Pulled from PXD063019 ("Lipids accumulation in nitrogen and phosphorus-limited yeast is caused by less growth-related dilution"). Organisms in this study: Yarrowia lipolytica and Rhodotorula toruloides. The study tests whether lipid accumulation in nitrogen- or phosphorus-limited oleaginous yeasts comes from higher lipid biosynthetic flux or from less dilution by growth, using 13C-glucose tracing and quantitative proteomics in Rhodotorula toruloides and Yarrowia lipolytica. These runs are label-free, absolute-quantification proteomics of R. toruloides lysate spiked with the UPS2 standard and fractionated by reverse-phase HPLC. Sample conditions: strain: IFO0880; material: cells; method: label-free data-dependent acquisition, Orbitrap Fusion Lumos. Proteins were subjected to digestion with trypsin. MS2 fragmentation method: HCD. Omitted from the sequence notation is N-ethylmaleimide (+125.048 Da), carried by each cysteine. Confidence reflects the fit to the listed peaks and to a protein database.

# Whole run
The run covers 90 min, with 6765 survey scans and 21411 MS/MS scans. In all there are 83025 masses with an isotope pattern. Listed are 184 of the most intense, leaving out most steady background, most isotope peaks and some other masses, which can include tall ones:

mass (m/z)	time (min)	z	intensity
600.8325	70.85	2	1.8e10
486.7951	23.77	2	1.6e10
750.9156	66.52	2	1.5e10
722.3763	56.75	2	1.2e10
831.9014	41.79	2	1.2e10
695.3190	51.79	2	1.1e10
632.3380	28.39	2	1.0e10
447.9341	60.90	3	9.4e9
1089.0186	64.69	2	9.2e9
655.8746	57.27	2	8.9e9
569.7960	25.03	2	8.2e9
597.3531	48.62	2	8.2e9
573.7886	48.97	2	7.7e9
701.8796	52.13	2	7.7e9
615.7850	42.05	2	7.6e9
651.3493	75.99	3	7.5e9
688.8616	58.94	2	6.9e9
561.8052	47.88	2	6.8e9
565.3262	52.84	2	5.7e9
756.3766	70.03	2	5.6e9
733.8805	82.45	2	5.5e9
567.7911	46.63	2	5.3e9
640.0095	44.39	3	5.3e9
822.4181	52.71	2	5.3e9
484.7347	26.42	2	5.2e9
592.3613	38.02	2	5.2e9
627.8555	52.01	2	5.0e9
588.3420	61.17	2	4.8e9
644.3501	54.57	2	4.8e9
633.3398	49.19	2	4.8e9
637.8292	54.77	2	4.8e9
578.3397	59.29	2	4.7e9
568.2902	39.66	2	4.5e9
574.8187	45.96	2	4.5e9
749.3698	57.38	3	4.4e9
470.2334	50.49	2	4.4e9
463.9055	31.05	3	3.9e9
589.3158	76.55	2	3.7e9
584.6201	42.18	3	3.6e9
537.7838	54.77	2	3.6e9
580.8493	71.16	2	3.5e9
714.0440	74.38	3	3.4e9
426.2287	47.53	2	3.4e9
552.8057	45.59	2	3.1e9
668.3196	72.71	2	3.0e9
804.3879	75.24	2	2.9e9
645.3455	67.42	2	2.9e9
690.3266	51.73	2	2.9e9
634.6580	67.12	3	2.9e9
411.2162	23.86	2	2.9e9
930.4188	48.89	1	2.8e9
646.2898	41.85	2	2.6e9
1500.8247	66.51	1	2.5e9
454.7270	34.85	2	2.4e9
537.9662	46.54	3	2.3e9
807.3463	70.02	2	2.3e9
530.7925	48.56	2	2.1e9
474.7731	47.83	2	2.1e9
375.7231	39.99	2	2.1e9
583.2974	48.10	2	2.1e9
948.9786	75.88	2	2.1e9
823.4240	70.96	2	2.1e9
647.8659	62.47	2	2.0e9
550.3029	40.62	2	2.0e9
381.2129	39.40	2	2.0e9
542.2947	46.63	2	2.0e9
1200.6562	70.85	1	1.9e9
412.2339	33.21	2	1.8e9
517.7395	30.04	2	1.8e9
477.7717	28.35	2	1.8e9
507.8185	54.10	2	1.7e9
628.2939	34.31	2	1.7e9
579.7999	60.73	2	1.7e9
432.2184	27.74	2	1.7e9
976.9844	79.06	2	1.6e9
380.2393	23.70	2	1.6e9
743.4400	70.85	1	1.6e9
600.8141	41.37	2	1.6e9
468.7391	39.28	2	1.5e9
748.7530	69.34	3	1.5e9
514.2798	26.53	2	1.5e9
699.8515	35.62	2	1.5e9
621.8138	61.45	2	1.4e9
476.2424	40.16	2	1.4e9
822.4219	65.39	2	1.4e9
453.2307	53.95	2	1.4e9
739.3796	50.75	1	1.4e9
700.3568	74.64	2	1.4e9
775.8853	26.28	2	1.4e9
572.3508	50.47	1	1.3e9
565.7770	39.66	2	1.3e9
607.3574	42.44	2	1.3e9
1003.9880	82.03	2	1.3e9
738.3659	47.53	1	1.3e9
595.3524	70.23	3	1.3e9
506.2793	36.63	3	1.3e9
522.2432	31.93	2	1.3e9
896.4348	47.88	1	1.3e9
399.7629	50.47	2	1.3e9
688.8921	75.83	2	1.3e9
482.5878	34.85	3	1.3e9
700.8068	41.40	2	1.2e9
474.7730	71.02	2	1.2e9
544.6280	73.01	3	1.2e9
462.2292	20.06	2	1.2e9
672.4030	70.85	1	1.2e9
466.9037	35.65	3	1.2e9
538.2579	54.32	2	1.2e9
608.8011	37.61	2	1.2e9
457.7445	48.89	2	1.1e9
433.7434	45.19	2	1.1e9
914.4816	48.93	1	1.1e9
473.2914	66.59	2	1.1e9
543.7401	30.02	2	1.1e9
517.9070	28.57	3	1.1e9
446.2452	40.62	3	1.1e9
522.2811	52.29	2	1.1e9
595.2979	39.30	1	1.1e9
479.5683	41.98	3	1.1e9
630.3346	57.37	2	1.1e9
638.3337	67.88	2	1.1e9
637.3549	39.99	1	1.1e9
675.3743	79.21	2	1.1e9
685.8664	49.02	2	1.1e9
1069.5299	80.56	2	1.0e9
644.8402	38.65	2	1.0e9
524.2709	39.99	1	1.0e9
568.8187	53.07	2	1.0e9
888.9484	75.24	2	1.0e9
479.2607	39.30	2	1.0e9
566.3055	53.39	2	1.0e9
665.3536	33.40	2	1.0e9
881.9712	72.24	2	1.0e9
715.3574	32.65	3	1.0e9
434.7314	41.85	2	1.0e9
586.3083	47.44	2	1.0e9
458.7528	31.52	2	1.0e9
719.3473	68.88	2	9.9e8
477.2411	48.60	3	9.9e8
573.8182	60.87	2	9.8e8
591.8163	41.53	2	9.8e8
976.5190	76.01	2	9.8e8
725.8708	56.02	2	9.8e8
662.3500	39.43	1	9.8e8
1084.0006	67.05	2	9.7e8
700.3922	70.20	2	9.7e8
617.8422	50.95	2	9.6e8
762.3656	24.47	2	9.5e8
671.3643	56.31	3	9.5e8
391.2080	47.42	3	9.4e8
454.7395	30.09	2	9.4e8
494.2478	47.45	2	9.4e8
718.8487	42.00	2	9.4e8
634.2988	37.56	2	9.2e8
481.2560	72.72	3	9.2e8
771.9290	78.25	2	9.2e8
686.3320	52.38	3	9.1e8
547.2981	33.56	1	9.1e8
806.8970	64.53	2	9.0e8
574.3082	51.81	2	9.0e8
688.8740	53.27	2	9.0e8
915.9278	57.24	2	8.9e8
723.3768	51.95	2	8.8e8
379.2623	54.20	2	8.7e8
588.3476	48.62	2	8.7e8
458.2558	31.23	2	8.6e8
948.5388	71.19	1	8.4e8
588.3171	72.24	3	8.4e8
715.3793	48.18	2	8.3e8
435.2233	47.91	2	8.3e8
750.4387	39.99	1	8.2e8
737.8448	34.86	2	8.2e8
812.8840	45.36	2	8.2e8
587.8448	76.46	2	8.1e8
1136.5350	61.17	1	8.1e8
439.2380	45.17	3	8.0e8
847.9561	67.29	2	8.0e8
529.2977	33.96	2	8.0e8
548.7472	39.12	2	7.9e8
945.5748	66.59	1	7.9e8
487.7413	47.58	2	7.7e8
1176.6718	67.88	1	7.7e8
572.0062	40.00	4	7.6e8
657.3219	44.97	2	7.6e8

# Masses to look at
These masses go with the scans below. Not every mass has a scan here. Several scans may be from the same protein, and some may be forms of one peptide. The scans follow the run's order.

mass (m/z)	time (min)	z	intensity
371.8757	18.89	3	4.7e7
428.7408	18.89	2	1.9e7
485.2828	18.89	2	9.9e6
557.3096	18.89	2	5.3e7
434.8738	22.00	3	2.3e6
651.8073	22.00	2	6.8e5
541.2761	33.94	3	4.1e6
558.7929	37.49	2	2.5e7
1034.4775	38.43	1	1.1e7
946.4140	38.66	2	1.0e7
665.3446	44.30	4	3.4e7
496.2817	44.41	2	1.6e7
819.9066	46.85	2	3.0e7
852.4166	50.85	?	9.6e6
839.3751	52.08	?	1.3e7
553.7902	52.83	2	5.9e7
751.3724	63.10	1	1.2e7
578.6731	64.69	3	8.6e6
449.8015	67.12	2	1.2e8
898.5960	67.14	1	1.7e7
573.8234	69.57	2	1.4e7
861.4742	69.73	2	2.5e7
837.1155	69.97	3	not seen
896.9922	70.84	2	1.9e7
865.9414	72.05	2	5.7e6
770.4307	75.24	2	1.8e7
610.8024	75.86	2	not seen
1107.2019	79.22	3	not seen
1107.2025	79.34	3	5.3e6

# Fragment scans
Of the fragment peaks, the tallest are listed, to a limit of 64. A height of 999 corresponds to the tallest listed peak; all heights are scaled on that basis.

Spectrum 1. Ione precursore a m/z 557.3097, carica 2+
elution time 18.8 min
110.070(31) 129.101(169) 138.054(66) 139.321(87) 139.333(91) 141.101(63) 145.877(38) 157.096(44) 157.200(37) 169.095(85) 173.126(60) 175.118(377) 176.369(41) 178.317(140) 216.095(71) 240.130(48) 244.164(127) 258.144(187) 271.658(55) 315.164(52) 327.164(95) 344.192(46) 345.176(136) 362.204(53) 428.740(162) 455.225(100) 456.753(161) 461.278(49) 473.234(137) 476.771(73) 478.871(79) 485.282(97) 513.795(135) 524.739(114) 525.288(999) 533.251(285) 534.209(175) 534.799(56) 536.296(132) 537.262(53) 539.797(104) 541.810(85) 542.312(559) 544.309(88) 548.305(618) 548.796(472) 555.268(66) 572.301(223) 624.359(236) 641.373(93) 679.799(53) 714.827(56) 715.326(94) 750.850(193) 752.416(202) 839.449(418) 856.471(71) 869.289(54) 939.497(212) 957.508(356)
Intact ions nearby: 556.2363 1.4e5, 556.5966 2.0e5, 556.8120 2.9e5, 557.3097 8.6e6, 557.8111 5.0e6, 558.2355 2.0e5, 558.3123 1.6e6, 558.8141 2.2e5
Explained peaks: 175.118 y1; 216.095 int SQ; 240.130 b3-H2O; 258.144 b3; 315.164 int SQV; 327.164 b4-H2O; 345.176 b4; 428.740 y7++; 455.225 b5-H2O; 473.234 b5; 476.771 y8-NH3++; 485.282 y8++; 513.795 y9++; 525.288 y4-NH3; 542.312 y4; 544.309 a6; 548.305 prec-H2O++; 548.796 prec-NH3++; 572.301 b6; 624.359 y5-NH3; 752.416 y6-NH3; 839.449 y7-NH3; 856.471 y7; 939.497 b9
ID: SGLSQVPNRR (0.99)
From: PROCN (NUC071) domain-domain containing protein (AAT19DRAFT_15176, A0A2T0A6H1)

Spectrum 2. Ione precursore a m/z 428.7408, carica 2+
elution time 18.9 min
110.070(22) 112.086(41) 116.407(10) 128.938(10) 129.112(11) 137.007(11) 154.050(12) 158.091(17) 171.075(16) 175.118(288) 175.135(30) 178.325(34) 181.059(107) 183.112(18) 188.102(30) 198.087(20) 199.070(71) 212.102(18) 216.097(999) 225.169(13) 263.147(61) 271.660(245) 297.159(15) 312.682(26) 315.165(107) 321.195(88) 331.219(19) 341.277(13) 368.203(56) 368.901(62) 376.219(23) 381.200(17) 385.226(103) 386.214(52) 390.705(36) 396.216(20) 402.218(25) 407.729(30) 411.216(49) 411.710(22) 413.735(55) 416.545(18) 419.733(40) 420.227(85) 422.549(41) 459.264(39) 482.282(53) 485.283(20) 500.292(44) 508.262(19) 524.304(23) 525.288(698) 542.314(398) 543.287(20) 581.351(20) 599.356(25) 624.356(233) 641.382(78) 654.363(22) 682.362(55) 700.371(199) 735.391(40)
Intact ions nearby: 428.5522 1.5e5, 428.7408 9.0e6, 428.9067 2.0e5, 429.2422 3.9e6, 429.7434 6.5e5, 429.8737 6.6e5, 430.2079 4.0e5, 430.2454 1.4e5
Relative to scan 1, this peptide measures about 257.14 Da lighter. The two peak together, so the shorter may have broken off the longer in the ion source. The peaks in common include that scan's y1 and y4. Moved by the same mass, divided by the ion's charge: that scan's b5 to 216.097 (b2 here), b6 to 315.165 (b3 here), b9 to 682.362 (b6 here), y9++ to 385.226 (y6++ here).
Explained peaks: 112.086 imm. R-NH3; 129.112 imm. R; 158.091 y1-NH3; 175.118 y1; 188.102 a2; 198.087 b2-H2O; 199.070 b2-NH3; 212.102 int PN; 216.097 b2; 263.147 y4-NH3++; 271.660 y4++; 312.682 y5-NH3++; 315.165 b3; 321.195 y5++; 331.219 y2; 368.203 int PNR; 385.226 y6++; 419.733 prec-H2O++; 420.227 prec-NH3++; 524.304 y4-H2O; 525.288 y4-NH3; 542.314 y4; 624.356 y5-NH3; 641.382 y5; 654.363 a6; 682.362 b6
ID: SQVPNRR (0.95)
From: PROCN (NUC071) domain-domain containing protein (AAT19DRAFT_15176, A0A2T0A6H1)

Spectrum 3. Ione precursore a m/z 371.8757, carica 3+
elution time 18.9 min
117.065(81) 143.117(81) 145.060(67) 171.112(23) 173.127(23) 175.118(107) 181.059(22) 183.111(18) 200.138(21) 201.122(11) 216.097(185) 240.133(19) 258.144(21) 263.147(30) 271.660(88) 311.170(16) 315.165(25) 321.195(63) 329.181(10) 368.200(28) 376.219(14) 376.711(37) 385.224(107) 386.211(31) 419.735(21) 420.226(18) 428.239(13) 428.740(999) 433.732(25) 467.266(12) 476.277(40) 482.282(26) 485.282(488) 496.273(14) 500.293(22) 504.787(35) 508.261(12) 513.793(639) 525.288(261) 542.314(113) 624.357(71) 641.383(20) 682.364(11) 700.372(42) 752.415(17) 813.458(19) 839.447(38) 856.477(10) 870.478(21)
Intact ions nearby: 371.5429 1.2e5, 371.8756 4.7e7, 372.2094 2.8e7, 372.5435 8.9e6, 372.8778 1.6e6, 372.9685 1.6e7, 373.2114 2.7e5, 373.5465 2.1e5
Same neutral mass as scan 1, in a different charge state and at about the same time. Recurring here: scan 1's b3, y1, y4, y7, y7++, y8++ and y9++.
Explained peaks: 117.065 a2; 143.117 int GL-CO; 145.060 b2; 171.112 int GL; 173.127 int LS-CO; 175.118 y1; 183.111 int LS-H2O; 201.122 int LS; 216.097 int SQ; 240.133 b3-H2O; 258.144 b3; 263.147 y4-NH3++; 271.660 y4++; 311.170 int VPN; 315.165 int SQV; 321.195 y5++; 329.181 int LSQ; 368.200 int PNR; 376.711 y6-NH3++; 385.224 y6++; 419.735 y7-H2O++; 420.226 y7-NH3++; 428.239 y3-NH3; 428.740 y7++; 476.277 y8-H2O++; 485.282 y8++; 504.787 y9-H2O++; 513.793 y9++; 525.288 y4-NH3; 542.314 y4; 624.357 y5-NH3; 641.383 y5; 752.415 y6-NH3; 839.447 y7-NH3; 856.477 y7
ID: SGLSQVPNRR (0.99)
From: PROCN (NUC071) domain-domain containing protein (AAT19DRAFT_15176, A0A2T0A6H1)

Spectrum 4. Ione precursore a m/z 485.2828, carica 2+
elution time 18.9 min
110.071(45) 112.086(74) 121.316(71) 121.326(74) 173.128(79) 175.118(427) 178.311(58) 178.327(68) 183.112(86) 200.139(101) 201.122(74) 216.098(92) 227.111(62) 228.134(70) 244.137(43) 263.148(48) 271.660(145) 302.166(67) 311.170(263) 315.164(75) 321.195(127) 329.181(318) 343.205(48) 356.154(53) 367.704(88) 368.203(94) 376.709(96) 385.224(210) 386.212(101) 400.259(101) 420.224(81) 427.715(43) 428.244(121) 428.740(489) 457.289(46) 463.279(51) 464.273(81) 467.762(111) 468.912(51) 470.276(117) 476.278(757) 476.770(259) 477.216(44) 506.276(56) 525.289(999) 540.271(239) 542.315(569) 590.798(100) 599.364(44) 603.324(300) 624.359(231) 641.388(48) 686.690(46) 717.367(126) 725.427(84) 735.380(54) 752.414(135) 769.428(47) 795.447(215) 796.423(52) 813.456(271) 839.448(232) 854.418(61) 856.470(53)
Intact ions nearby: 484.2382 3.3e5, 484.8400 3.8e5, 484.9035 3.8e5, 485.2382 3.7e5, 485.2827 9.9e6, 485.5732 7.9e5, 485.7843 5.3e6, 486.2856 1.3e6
Relative to scan 2, this peptide measures about 113.08 Da heavier. The two peak together, so the shorter may have broken off the longer in the ion source. Shared peaks include that scan's y1, y4, y4++, y5, y5++ and y6++. Shifted by that mass: that scan's b2 to 329.181 (b3 here), b3 to 428.244 (b4 here), b6 to 795.447 (b7 here).
Explained peaks: 112.086 imm. R-NH3; 173.128 a2; 175.118 y1; 183.112 b2-H2O; 200.139 int QV-CO; 201.122 b2; 216.098 int SQ; 228.134 int QV; 263.148 y4-NH3++; 271.660 y4++; 311.170 b3-H2O; 315.164 int SQV; 321.195 y5++; 329.181 b3; 368.203 int PNR; 376.709 y6-NH3++; 385.224 y6++; 420.224 y7-NH3++; 428.244 b4; 428.740 y7++; 476.278 prec-H2O++; 476.770 prec-NH3++; 525.289 y4-NH3; 542.315 y4; 624.359 y5-NH3; 641.388 y5; 752.414 y6-NH3; 769.428 y6; 795.447 b7; 839.448 y7-NH3; 856.470 y7
ID: LSQVPNRR (0.98)
From: PROCN (NUC071) domain-domain containing protein (AAT19DRAFT_15176, A0A2T0A6H1)

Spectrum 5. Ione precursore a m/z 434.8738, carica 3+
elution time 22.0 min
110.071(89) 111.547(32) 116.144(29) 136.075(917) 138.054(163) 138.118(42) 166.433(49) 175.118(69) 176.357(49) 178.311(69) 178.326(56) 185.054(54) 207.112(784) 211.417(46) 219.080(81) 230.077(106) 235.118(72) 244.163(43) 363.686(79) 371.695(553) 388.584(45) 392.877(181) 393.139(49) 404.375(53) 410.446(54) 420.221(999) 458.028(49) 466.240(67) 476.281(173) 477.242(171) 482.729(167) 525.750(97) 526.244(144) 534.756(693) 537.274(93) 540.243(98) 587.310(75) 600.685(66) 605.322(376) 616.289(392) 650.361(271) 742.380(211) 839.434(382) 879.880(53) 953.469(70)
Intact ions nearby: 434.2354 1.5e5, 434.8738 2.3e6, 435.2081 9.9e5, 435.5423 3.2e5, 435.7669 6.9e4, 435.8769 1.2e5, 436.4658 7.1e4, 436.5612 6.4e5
Explained peaks: 110.071 imm. H; 136.075 imm. Y; 175.118 y1; 207.112 a2; 230.077 int DN; 235.118 int PH; 371.695 y6++; 393.139 int YDN; 420.221 y7++; 476.281 y4; 477.242 y8++; 525.750 y9-H2O++; 526.244 y9-NH3++; 534.756 y9++; 587.310 y5-H2O; 605.322 y5; 616.289 y10++; 742.380 y6; 839.434 y7; 953.469 y8
ID: AYDNPHETLSR (0.99)
From: PROCN (NUC071) domain-domain containing protein (AAT19DRAFT_15176, A0A2T0A6H1)

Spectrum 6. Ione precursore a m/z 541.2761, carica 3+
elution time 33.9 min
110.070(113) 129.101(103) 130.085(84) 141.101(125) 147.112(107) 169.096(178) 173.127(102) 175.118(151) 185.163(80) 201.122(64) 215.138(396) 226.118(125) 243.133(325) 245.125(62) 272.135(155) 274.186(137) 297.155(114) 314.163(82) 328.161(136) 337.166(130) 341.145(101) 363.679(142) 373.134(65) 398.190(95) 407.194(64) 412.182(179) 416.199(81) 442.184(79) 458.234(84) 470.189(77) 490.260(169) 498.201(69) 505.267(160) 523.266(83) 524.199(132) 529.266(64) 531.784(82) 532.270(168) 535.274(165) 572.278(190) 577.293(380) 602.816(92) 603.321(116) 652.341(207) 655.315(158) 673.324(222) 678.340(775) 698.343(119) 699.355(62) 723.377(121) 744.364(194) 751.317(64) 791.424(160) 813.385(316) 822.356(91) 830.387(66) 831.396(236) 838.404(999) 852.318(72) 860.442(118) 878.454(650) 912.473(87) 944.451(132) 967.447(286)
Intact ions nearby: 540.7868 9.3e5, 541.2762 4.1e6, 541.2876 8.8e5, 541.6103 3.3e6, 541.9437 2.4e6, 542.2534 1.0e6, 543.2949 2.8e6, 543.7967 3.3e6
Explained peaks: 173.127 int SL-CO; 175.118 y1; 201.122 int SL; 215.138 int LT; 272.135 b2; 274.186 y2; 328.161 b6-H2O++; 337.166 b6++; 363.679 b7-H2O++; 407.194 b8-H2O++; 416.199 b8++; 458.234 b4; 490.260 y4; 523.266 b10++; 535.274 prec-H2O+++; 572.278 b5; 577.293 y5; 655.315 b6-H2O; 673.324 b6; 678.340 y6; 744.364 b7; 791.424 y7; 813.385 b8-H2O; 831.396 b8; 860.442 y8-H2O; 878.454 y8
ID: RN(+0.98)SVNTASLTSSEVR (0.98)
From: PROCN (NUC071) domain-domain containing protein (AAT19DRAFT_15176, A0A2T0A6H1)

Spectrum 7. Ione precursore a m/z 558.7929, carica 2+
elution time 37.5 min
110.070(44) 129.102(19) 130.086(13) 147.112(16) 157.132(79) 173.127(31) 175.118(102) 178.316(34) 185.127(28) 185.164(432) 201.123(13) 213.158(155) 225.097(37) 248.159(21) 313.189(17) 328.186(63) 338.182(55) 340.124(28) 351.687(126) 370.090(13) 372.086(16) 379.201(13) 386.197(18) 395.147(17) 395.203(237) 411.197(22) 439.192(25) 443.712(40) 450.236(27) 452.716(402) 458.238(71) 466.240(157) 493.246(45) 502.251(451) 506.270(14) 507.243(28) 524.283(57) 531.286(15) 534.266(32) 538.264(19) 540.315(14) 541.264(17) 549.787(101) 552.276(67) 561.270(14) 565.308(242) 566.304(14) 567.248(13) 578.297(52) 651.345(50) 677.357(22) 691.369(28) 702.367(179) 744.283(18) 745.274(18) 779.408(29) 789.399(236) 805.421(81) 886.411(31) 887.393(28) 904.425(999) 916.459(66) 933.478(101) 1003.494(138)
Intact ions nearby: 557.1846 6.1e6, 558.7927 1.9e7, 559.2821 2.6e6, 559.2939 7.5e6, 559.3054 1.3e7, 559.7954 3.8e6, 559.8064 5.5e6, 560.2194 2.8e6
Explained peaks: 110.070 imm. H; 175.118 y1; 185.164 a2; 213.158 b2; 225.097 int SH; 328.186 b3; 338.182 y2; 340.124 int DSH; 351.687 y5++; 386.197 y6-H2O++; 395.203 y6++; 439.192 int VDSH; 443.712 y7-H2O++; 452.716 y7++; 466.240 y3; 493.246 y8-H2O++; 502.251 y8++; 524.283 a5; 534.266 b5-H2O; 549.787 prec-H2O++; 552.276 b5; 565.308 y4; 651.345 b6; 702.367 y5; 779.408 b7; 789.399 y6; 886.411 y7-H2O; 887.393 y7-NH3; 904.425 y7; 1003.494 y8
ID: IVDSHVQYR (0.99)
From: PROCN (NUC071) domain-domain containing protein (AAT19DRAFT_15176, A0A2T0A6H1)

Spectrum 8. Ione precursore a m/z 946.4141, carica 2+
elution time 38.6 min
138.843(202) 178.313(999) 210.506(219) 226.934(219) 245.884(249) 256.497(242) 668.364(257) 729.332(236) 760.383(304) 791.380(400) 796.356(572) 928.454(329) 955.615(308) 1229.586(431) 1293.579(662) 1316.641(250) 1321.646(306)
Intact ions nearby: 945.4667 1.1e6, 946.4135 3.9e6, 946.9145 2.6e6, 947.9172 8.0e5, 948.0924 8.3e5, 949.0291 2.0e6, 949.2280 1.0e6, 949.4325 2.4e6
Explained peaks: 791.380 y7; 796.356 y15++; 1229.586 y12-CH4SO; 1293.579 y12
ID: NADPNSPAGYNPASM(+15.99)VDR (0.60); or anything else (0.40)
From: PROCN (NUC071) domain-domain containing protein (AAT19DRAFT_15176, A0A2T0A6H1), if the peptide is right

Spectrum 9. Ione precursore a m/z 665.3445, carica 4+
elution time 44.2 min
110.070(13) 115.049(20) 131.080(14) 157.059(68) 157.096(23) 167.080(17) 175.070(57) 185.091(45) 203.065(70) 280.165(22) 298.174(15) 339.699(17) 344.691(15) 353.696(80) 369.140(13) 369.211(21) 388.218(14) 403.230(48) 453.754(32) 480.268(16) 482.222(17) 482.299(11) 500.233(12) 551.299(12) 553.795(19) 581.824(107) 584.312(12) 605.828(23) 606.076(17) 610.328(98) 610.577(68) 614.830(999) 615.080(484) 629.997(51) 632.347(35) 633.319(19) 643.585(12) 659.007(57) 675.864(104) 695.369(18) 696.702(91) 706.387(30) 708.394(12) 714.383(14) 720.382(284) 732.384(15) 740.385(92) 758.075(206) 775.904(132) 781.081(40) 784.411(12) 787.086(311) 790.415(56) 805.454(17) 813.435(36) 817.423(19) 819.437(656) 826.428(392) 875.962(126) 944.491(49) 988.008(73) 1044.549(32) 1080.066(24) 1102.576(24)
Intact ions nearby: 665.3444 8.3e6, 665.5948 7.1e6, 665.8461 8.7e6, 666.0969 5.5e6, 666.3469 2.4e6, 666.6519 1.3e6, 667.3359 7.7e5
Explained peaks: 110.070 imm. H; 157.096 int PS-CO; 167.080 int PS-H2O; 175.070 a2; 185.091 int PS; 203.065 b2; 280.165 int PSL-H2O; 298.174 int PSL; 369.140 b4-H2O; 369.211 int PSLA; 388.218 y10+++; 482.222 b5-H2O; 482.299 int PSLAL; 500.233 b5; 581.824 y10++; 584.312 y16+++; 614.830 y23++++; 615.080 y23++++ 13C; 629.997 y17+++; 632.347 y11++; 643.585 y24++++; 659.007 y18+++; 675.864 y12++; 696.702 y19+++; 720.382 y20+++; 740.385 y13++; 758.075 y21+++; 775.904 y14++; 787.086 y22+++; 817.423 y15-H2O++; 819.437 y23+++; 826.428 y15++; 875.962 y16++; 944.491 y17++; 988.008 y18++; 1044.549 y19++; 1080.066 y20++
ID: SDPSLALSHVTAESTPTHQRPALSR (0.99)
From: Protein kinase domain-containing protein (AAT19DRAFT_12710, A0A2T0AH23)

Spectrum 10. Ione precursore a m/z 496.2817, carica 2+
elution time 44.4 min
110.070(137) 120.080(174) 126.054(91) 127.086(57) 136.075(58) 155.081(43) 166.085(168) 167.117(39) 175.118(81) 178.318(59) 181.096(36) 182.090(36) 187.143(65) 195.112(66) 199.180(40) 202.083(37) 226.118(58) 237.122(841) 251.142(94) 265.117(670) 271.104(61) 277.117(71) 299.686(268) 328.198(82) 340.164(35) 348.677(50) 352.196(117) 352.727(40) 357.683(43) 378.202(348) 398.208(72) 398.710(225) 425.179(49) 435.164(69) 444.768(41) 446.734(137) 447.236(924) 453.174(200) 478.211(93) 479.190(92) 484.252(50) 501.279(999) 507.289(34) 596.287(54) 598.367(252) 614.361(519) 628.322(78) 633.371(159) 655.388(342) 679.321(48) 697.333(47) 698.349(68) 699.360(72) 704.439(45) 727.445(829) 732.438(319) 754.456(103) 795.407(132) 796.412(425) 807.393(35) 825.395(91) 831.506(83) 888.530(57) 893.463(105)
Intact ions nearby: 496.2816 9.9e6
Explained peaks: 136.075 imm. Y; 175.118 y1; 237.122 a2; 251.142 y5++; 265.117 b2; 378.202 b3; 484.252 y5-NH3; 501.279 y5; 614.361 y6; 727.445 y7
ID: TYILPSAAR (0.60); or anything else (0.40)
From: Membrane protein (FGENESH: predicted gene_9.409, A0A0K3CKI4), if the peptide is right
Likely co-fragmented peptide: KPVPPGGVVGPGGIVR/3 at m/z 495.97, with 598.367 y6; 633.371 b7; 655.388 y7; 732.438 b8; 754.456 y8; 831.506 b9; 888.530 b10

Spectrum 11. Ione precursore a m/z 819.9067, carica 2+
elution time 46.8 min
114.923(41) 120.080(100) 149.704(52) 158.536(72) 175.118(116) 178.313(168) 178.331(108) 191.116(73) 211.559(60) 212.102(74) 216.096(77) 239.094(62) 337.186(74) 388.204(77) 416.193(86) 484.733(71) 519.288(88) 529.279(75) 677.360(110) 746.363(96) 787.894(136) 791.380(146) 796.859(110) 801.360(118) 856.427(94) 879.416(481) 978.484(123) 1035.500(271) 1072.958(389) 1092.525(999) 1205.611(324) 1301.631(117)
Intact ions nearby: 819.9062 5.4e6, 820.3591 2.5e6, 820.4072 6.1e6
Explained peaks: 120.080 imm. F; 175.118 y1; 191.116 a2; 216.096 int GGT; 416.193 b5-H2O; 519.288 y5; 529.279 b6-H2O; 677.360 y7; 746.363 y17++; 879.416 y9; 978.484 y10; 1035.500 y11; 1092.525 y12; 1205.611 y13
ID: FAGGTLGGVSDASSVGTR (0.99)
From: Membrane protein (FGENESH: predicted gene_9.409, A0A0K3CKI4)

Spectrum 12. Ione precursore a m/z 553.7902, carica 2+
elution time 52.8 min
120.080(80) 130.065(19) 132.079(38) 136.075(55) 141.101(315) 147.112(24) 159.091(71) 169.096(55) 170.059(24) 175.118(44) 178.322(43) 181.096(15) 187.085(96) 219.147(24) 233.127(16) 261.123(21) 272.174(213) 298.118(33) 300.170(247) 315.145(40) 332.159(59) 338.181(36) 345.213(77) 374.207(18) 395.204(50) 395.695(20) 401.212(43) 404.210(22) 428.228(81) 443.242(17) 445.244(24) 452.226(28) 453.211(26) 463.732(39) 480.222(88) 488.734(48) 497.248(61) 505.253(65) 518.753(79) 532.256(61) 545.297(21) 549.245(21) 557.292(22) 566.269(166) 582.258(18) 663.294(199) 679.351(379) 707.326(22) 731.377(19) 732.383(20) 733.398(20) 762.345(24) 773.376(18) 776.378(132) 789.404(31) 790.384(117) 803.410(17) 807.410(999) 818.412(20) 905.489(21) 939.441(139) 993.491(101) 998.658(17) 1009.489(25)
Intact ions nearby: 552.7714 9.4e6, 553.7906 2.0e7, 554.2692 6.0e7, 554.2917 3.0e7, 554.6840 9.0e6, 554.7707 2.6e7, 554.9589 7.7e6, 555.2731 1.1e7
Explained peaks: 136.075 imm. Y; 159.091 imm. W; 175.118 y1; 272.174 a2; 300.170 b2; 315.145 int WQ; 338.181 y2; 395.695 y6-NH3++; 404.210 y6++; 428.228 b3; 452.226 y3; 488.734 y7-NH3++; 497.248 y7++; 549.245 y4-NH3; 566.269 y4; 679.351 y5; 790.384 y6-NH3; 807.410 y6; 993.491 y7
ID: LWQLNNYR (0.99)
From: PROCN (NUC071) domain-domain containing protein (AAT19DRAFT_15176, A0A2T0A6H1)
Likely co-fragmented peptide: APYIMMPER/2 at m/z 554.27, with 169.096 b2; 332.159 b3; 401.212 y3; 445.244 b4; 532.256 y4; 663.294 y5; 707.326 b6; 776.378 y6; 939.441 y7

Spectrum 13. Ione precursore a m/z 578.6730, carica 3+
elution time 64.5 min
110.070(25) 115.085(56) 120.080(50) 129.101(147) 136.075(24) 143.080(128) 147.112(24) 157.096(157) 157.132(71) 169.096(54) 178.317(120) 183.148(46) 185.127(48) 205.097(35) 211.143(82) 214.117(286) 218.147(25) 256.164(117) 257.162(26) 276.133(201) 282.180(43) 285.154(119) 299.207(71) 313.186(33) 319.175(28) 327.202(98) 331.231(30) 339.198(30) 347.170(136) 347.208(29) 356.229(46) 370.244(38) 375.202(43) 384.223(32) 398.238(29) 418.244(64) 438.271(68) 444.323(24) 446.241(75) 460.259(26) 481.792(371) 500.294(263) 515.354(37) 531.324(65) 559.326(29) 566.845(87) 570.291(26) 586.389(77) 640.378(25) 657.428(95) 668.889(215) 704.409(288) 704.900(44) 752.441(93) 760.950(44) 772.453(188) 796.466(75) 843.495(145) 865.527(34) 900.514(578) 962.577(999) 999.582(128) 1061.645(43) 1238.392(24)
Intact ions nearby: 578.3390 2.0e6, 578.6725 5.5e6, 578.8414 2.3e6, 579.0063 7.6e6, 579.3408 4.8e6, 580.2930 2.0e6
Explained peaks: 115.085 a2; 120.080 imm. F; 129.101 y1-H2O; 143.080 b2; 147.112 y1; 157.132 int AL-CO; 183.148 int PI-CO; 185.127 int AL; 205.097 int GF; 211.143 int PI; 214.117 b3; 256.164 int AAL; 276.133 int AGF; 299.207 a4; 313.186 int ALAG; 327.202 b4; 347.170 int AGFA; 370.244 a5; 375.202 int GFAV; 398.238 b5; 438.271 y4; 481.792 y9++; 531.324 y10++; 566.845 y11++; 640.378 y12++; 668.889 y13++; 704.409 y14++; 752.441 y7; 760.950 y15++; 796.466 y16++; 865.527 y8; 962.577 y9; 1061.645 y10
ID: AAALAGFAVPISARPPPK (0.99)
From: Coiled-coil domain-containing protein 55 (DUF2040)-domain containing protein (FGENESH: predicted gene_3.530, A0A0K3CBF3)

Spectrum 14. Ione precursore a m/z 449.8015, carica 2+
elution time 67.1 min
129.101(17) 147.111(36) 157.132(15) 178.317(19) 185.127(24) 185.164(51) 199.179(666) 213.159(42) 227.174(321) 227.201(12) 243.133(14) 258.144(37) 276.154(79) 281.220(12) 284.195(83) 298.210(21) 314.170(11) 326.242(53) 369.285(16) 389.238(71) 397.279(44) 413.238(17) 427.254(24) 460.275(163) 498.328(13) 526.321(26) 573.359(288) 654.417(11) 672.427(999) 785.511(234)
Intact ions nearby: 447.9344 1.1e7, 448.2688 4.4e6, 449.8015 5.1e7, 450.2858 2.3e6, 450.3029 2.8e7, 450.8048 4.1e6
Explained peaks: 129.101 y1-H2O; 147.111 y1; 157.132 int LA-CO; 185.127 int LA; 185.164 int LV-CO; 199.179 a2; 213.159 int LV; 227.174 b2; 243.133 int LE; 258.144 y2-H2O; 276.154 y2; 284.195 int VLA; 298.210 int LAL; 314.170 int ALE; 326.242 b3; 389.238 y3; 397.279 int LVLA; 427.254 int LALE; 460.275 y4; 573.359 y5; 654.417 y6-H2O; 672.427 y6; 785.511 y7
ID: LLVLALEK (0.99)
From: PROCN (NUC071) domain-domain containing protein (AAT19DRAFT_15176, A0A2T0A6H1)

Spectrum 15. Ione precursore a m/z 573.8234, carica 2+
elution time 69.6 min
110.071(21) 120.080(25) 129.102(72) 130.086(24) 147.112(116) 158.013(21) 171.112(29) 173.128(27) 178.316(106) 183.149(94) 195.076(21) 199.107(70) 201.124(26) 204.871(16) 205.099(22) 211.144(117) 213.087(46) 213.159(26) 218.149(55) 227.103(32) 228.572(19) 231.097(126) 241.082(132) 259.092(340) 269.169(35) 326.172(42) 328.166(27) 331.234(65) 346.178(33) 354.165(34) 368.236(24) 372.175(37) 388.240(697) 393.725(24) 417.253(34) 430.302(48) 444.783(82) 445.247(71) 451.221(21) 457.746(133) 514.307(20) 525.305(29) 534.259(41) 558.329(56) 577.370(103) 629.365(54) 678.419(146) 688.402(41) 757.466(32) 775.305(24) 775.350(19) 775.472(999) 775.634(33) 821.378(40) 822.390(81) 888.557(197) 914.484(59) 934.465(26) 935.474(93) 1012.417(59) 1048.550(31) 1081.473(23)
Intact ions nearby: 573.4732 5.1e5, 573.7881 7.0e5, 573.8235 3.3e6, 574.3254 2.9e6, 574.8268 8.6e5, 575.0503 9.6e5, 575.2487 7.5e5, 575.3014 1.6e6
Explained peaks: 120.080 imm. F; 129.102 y1-H2O; 130.086 y1-NH3; 147.112 y1; 171.112 int PT-CO; 183.149 int LP-CO; 199.107 int PT; 201.124 y2-NH3; 211.144 int LP; 213.159 int VL; 218.149 y2; 231.097 a2; 241.082 b2-H2O; 259.092 b2; 328.166 int PTF-H2O; 331.234 y3; 346.178 int PTF; 354.165 b3-H2O; 372.175 b3; 388.240 y7++; 430.302 y4; 444.783 y8++; 445.247 int PTFV; 451.221 b4-H2O; 558.329 int PTFVL; 577.370 y5; 629.365 int PTFVLA; 678.419 y6; 757.466 y7-H2O; 775.472 y7; 888.557 y8
ID: EELPTFVLAK (0.99)
From: PROCN (NUC071) domain-domain containing protein (AAT19DRAFT_15176, A0A2T0A6H1)

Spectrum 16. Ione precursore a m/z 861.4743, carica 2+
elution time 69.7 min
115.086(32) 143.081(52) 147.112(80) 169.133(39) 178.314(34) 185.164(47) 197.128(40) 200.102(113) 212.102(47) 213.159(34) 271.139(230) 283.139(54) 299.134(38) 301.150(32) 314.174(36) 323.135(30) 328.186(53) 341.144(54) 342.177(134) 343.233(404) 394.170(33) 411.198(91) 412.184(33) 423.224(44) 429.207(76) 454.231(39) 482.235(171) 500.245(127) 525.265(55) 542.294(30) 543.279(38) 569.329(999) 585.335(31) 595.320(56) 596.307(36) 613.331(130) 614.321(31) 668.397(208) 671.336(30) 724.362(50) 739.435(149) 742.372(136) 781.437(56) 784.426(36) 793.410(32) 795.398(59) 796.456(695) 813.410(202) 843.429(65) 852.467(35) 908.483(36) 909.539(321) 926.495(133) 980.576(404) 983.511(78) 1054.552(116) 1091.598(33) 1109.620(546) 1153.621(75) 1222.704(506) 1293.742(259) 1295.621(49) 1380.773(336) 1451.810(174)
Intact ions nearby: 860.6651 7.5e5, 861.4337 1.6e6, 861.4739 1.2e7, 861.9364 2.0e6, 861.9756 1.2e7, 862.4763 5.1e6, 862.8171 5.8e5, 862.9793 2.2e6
Explained peaks: 115.086 a2; 143.081 b2; 147.112 y1; 169.133 int VP-CO; 197.128 int VP; 200.102 int AQ; 271.139 b3; 342.177 b4; 343.233 y3; 411.198 b5-H2O; 412.184 b5-NH3; 423.224 int VPEP; 429.207 b5; 482.235 b6-H2O; 500.245 b6; 569.329 y5; 585.335 a7; 595.320 b7-H2O; 596.307 b7-NH3; 613.331 b7; 668.397 y6; 724.362 b8-H2O; 739.435 y7; 742.372 b8; 781.437 y16-H2O++; 795.398 b9-H2O; 796.456 y8; 813.410 b9; 852.467 prec-H2O++; 908.483 b10-H2O; 909.539 y9; 926.495 b10; 980.576 y10; 983.511 b11; 1054.552 b12; 1109.620 y11; 1153.621 b13; 1222.704 y12; 1293.742 y13; 1380.773 y14; 1451.810 y15
ID: AAQASALEALGAVPEPVK (0.99)
From: Eukaryotic translation initiation factor 3 subunit L (FGENESH: predicted gene_7.194, A0A0K3CG87)

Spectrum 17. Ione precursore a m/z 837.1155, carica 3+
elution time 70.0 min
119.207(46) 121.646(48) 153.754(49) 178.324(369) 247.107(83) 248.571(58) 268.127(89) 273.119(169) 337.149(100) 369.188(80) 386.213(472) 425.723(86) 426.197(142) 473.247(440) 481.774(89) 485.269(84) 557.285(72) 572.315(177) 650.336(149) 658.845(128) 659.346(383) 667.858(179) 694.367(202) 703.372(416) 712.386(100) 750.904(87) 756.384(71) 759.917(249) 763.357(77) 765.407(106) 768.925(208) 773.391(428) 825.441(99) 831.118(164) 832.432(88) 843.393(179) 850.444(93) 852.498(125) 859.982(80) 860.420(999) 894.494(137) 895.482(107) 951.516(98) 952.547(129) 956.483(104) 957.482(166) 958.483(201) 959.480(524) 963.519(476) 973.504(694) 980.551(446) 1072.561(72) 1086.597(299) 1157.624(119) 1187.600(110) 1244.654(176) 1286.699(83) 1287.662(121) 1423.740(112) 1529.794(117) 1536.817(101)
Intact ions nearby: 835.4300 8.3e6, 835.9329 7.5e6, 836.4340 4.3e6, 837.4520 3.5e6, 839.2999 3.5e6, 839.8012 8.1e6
Explained peaks: 369.188 y4-NH3; 386.213 y4; 425.723 b8-NH3++; 473.247 y5; 481.774 b9-H2O++; 572.315 y6; 659.346 y7; 667.858 b13-H2O++; 703.372 b14-H2O++; 712.386 b14++; 756.384 y16-H2O++; 759.917 b15-H2O++; 765.407 y16++; 768.925 b15++; 773.391 y8; 831.118 prec-H2O+++; 843.393 y9-NH3; 850.444 b8-NH3; 859.982 b17-H2O++; 860.420 y9; 956.483 y10-NH3; 963.519 b9-NH3; 973.504 y10; 980.551 b9; 1086.597 y11; 1157.624 y12; 1244.654 y13; 1423.740 b14; 1529.794 y16; 1536.817 b15
ID: QPSRPSLTLPSTSALLSNSVSPGGR (0.90)
From: Membrane protein (FGENESH: predicted gene_9.409, A0A0K3CKI4)

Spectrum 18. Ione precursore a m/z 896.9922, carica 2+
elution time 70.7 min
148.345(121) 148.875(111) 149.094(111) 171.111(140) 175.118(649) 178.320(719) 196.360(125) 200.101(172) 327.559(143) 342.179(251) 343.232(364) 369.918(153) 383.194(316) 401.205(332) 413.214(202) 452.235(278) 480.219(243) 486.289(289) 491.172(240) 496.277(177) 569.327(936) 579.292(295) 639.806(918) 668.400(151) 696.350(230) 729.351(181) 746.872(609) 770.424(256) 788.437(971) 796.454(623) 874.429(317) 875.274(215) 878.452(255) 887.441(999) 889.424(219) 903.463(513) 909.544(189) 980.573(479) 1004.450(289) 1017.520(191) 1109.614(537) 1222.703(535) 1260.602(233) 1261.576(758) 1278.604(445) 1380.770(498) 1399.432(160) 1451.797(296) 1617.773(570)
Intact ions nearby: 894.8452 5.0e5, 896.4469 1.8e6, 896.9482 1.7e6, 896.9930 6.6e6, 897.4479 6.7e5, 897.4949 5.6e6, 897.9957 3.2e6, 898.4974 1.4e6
Relative to scan 16, the neutral mass is about 71.04 Da heavier. Shared peaks include scan 16's y6, y8, y9, y10, y11, y12, y14 and y15. Moved by the same mass: that scan's b3 to 342.179 (b4 here), b4 to 413.214 (b5 here).
Explained peaks: 342.179 b4; 343.232 y3; 401.205 int SALE; 413.214 b5; 569.327 y5; 668.400 y6; 796.454 y8; 909.544 y9; 980.573 y10; 1109.614 y11; 1222.703 y12; 1380.770 y14; 1451.797 y15
ID: AAAQASALEALGAVPEPVK (0.99)
From: Eukaryotic translation initiation factor 3 subunit L (FGENESH: predicted gene_7.194, A0A0K3CG87)

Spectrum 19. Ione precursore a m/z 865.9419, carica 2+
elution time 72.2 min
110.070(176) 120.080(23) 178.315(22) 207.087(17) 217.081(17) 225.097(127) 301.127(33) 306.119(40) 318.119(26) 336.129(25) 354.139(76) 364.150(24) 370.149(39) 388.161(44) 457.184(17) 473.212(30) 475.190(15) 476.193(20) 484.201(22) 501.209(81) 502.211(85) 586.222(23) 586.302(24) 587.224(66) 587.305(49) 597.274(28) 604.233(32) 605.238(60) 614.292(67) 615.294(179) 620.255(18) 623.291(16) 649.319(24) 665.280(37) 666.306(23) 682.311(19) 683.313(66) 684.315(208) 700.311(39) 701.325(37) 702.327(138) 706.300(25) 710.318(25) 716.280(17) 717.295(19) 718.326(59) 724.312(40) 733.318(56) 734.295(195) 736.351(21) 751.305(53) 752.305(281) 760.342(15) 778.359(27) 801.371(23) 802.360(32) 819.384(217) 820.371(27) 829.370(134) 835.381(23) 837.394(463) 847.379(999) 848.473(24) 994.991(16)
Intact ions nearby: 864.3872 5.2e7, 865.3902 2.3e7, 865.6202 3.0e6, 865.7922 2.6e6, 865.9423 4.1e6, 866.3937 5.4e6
Explained peaks: none made
ID: no reliable match

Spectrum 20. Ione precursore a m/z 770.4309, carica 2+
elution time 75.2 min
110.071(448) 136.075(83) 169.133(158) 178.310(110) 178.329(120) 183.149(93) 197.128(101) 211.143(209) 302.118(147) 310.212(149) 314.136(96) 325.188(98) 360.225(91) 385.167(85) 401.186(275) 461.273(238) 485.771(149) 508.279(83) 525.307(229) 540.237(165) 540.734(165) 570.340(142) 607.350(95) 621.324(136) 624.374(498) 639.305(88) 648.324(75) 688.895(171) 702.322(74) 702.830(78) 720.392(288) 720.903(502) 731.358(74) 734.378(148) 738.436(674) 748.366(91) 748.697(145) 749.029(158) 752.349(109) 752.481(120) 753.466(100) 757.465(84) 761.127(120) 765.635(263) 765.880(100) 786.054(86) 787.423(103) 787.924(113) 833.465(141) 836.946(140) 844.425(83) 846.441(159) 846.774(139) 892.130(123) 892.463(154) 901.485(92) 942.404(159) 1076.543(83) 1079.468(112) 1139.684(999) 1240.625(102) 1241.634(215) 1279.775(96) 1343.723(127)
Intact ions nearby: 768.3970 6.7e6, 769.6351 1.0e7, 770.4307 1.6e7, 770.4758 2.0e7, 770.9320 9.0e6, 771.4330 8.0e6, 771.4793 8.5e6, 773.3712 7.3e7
Explained peaks: 169.133 a2; 197.128 b2; 302.118 int PGM(+15.99); 401.186 b4; 570.340 y10++; 688.895 y13-CH4SO++; 720.903 y13++; 738.436 prec-CH4SO++; 757.465 y6; 1139.684 y10; 1343.723 y12
ID: VPGM(+15.99)PTAIENIILR (0.90)
From: PROCN (NUC071) domain-domain containing protein (AAT19DRAFT_15176, A0A2T0A6H1)

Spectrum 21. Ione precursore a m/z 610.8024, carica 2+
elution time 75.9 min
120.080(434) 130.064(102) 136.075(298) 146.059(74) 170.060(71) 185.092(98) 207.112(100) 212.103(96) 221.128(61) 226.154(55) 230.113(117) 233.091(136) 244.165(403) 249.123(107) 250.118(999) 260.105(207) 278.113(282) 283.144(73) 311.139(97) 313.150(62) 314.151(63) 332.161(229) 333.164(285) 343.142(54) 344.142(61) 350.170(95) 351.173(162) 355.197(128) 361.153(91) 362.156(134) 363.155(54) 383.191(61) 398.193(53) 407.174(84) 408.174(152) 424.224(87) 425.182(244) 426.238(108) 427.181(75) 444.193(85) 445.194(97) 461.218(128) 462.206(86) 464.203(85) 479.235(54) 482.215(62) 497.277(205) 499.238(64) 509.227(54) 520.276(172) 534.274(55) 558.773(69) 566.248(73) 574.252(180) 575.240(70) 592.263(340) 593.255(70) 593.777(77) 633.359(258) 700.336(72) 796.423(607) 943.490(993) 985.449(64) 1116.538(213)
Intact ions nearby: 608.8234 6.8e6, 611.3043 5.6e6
Explained peaks: 120.080 imm. F; 136.075 imm. Y; 226.154 y2-H2O; 244.165 y2; 250.118 a2; 260.105 b2-H2O; 278.113 b2; 283.144 int YF-CO; 311.139 int YF; 355.197 y3-H2O; 407.174 b3-H2O; 424.224 int FYL; 425.182 b3; 520.276 y4; 633.359 y5; 796.423 y6; 943.490 y7
ID: NYFYLFEPK (0.99)
From: PROCN (NUC071) domain-domain containing protein (AAT19DRAFT_15176, A0A2T0A6H1)

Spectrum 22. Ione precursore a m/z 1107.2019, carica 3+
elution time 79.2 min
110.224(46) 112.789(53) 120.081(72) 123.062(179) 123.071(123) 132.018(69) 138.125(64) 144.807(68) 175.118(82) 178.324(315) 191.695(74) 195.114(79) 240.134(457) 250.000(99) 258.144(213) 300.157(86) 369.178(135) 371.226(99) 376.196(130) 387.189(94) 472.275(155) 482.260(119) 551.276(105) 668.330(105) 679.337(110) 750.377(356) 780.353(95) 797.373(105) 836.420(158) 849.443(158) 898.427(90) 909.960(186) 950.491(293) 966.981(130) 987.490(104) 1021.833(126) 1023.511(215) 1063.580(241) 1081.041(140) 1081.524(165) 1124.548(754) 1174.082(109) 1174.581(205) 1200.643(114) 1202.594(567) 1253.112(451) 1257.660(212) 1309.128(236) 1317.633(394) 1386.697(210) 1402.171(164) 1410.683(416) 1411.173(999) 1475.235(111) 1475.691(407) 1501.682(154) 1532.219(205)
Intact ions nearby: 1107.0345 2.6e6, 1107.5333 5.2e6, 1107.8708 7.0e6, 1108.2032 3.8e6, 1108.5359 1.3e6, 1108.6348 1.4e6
Explained peaks: 120.081 imm. F; 175.118 y1; 240.134 b3-H2O; 258.144 b3; 300.157 int LEG; 371.226 b4; 387.189 int ETGV; 482.260 b5-H2O; 551.276 y5; 668.330 b7-H2O; 679.337 y6; 750.377 y7; 797.373 b8-H2O; 836.420 y16++; 849.443 y8; 898.427 b9-H2O; 909.960 y17++; 950.491 y9; 966.981 y18++; 1023.511 y19++; 1063.580 y10; 1081.041 y20++; 1124.548 y21++; 1174.082 y22++; 1174.581 y22++ 13C; 1200.643 y11; 1202.594 y23++; 1253.112 y24++; 1257.660 y12; 1309.128 y25-NH3++; 1317.633 y25++; 1386.697 y13; 1402.171 y27-NH3++; 1410.683 y27++; 1411.173 y27++ 13C; 1501.682 b15
ID: GSLLEGEETGVSDLNFGIDEGHLTVAQSTTSR (0.50); or GSLLEGEETGVSDINFGIDEGHLTVAQSTTSR (0.50)
From: Eukaryotic translation initiation factor 3 subunit L (FGENESH: predicted gene_7.194, A0A0K3CG87)

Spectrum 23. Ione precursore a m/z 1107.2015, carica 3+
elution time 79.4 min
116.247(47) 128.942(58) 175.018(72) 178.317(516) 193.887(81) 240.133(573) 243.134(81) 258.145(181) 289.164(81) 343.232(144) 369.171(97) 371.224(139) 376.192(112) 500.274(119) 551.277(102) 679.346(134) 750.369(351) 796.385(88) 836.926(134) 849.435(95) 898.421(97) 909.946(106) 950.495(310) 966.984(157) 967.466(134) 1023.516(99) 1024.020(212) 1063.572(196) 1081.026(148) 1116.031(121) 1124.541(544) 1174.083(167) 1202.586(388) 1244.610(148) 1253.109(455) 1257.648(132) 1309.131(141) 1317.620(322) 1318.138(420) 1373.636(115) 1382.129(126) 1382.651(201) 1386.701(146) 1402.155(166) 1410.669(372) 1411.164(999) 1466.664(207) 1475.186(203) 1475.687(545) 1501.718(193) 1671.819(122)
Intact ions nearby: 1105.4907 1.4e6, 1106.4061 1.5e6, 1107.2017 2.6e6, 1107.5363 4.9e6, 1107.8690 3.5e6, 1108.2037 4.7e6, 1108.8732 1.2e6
Explained peaks: 240.133 b3-H2O; 243.134 int LE; 258.145 b3; 343.232 a4; 371.224 b4; 500.274 b5; 551.277 y5; 679.346 y6; 750.369 y7; 849.435 y8; 898.421 b9-H2O; 909.946 y17++; 950.495 y9; 966.984 y18++; 1023.516 y19++; 1024.020 y19++ 13C; 1063.572 y10; 1081.026 y20++; 1116.031 y21-NH3++; 1124.541 y21++; 1174.083 y22++; 1202.586 y23++; 1244.610 y24-NH3++; 1253.109 y24++; 1257.648 y12; 1309.131 y25-NH3++; 1317.620 y25++; 1373.636 y26-NH3++; 1386.701 y13; 1402.155 y27-NH3++; 1410.669 y27++; 1411.164 y27++ 13C; 1466.664 y28-NH3++; 1475.186 y28++; 1475.687 y28++ 13C; 1501.718 b15; 1671.819 y16
ID: GSLLEGEETGVSDLNFGIDEGHLTVAQSTTSR (0.50); or GSLLEGEETGVSDINFGIDEGHLTVAQSTTSR (0.50)
From: Eukaryotic translation initiation factor 3 subunit L (FGENESH: predicted gene_7.194, A0A0K3CG87)

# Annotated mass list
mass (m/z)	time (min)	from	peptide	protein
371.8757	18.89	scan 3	SGLSQVPNRR	PROCN (NUC071) domain-domain containing protein (A0A2T0A6H1)
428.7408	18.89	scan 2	SQVPNRR	PROCN (NUC071) domain-domain containing protein (A0A2T0A6H1)
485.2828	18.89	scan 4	LSQVPNRR	PROCN (NUC071) domain-domain containing protein (A0A2T0A6H1)
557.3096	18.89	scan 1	SGLSQVPNRR	PROCN (NUC071) domain-domain containing protein (A0A2T0A6H1)
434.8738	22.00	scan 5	AYDNPHETLSR	PROCN (NUC071) domain-domain containing protein (A0A2T0A6H1)
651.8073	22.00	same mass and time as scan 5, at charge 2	AYDNPHETLSR	PROCN (NUC071) domain-domain containing protein (A0A2T0A6H1)
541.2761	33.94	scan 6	RN(+0.98)SVNTASLTSSEVR	PROCN (NUC071) domain-domain containing protein (A0A2T0A6H1)
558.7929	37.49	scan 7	IVDSHVQYR	PROCN (NUC071) domain-domain containing protein (A0A2T0A6H1)
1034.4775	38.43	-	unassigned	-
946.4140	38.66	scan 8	NADPNSPAGYNPASM(+15.99)VDR (uncertain)	PROCN (NUC071) domain-domain containing protein (A0A2T0A6H1), if the peptide is right
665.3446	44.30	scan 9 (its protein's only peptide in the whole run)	SDPSLALSHVTAESTPTHQRPALSR	Protein kinase domain-containing protein (A0A2T0AH23) (rests on one peptide)
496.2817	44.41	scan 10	TYILPSAAR (uncertain)	Membrane protein (A0A0K3CKI4), if the peptide is right
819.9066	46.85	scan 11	FAGGTLGGVSDASSVGTR	Membrane protein (A0A0K3CKI4)
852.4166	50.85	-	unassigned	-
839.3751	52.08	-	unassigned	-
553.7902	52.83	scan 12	LWQLNNYR	PROCN (NUC071) domain-domain containing protein (A0A2T0A6H1)
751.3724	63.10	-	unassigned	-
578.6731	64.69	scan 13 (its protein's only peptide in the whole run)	AAALAGFAVPISARPPPK	Coiled-coil domain-containing protein 55 (DUF2040)-domain containing protein (A0A0K3CBF3) (rests on one peptide)
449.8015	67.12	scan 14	LLVLALEK	PROCN (NUC071) domain-domain containing protein (A0A2T0A6H1)
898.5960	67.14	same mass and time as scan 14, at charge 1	LLVLALEK	PROCN (NUC071) domain-domain containing protein (A0A2T0A6H1)
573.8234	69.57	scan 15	EELPTFVLAK	PROCN (NUC071) domain-domain containing protein (A0A2T0A6H1)
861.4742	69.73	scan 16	AAQASALEALGAVPEPVK	Eukaryotic translation initiation factor 3 subunit L (A0A0K3CG87)
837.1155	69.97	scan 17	QPSRPSLTLPSTSALLSNSVSPGGR	Membrane protein (A0A0K3CKI4)
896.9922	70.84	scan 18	AAAQASALEALGAVPEPVK	Eukaryotic translation initiation factor 3 subunit L (A0A0K3CG87)
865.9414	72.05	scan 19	unassigned	-
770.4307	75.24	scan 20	VPGM(+15.99)PTAIENIILR	PROCN (NUC071) domain-domain containing protein (A0A2T0A6H1)
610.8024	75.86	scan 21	NYFYLFEPK	PROCN (NUC071) domain-domain containing protein (A0A2T0A6H1)
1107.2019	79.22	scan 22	GSLLEGEETGVSDLNFGIDEGHLTVAQSTTSR (I or L uncertain)	Eukaryotic translation initiation factor 3 subunit L (A0A0K3CG87)
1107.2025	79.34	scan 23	GSLLEGEETGVSDLNFGIDEGHLTVAQSTTSR (I or L uncertain)	Eukaryotic translation initiation factor 3 subunit L (A0A0K3CG87)

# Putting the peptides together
- Scans 1, 2, 3, 4, 5, 6, 7, 12, 14, 15, 20 and 21: 11 peptides of PROCN (NUC071) domain-domain containing protein (AAT19DRAFT_15176, A0A2T0A6H1). These scans cover residues 228-236, 543-551, 714-727, 824-831, 856-866, 1451-1458, 1511-1520, 1981-1995 and 2086-2095 of its 2321 residues. Scan 8 may belong here too.
- Scans 11 and 17: 2 peptides of Membrane protein (FGENESH: predicted gene_9.409, A0A0K3CKI4). These scans cover residues 800-817 and 1002-1026 of its 1215 residues. Scan 10 may belong here too.
- Scans 16, 18, 22 and 23: 3 peptides of Eukaryotic translation initiation factor 3 subunit L (FGENESH: predicted gene_7.194, A0A0K3CG87). These scans cover residues 44-62 and 502-533 of its 2115 residues.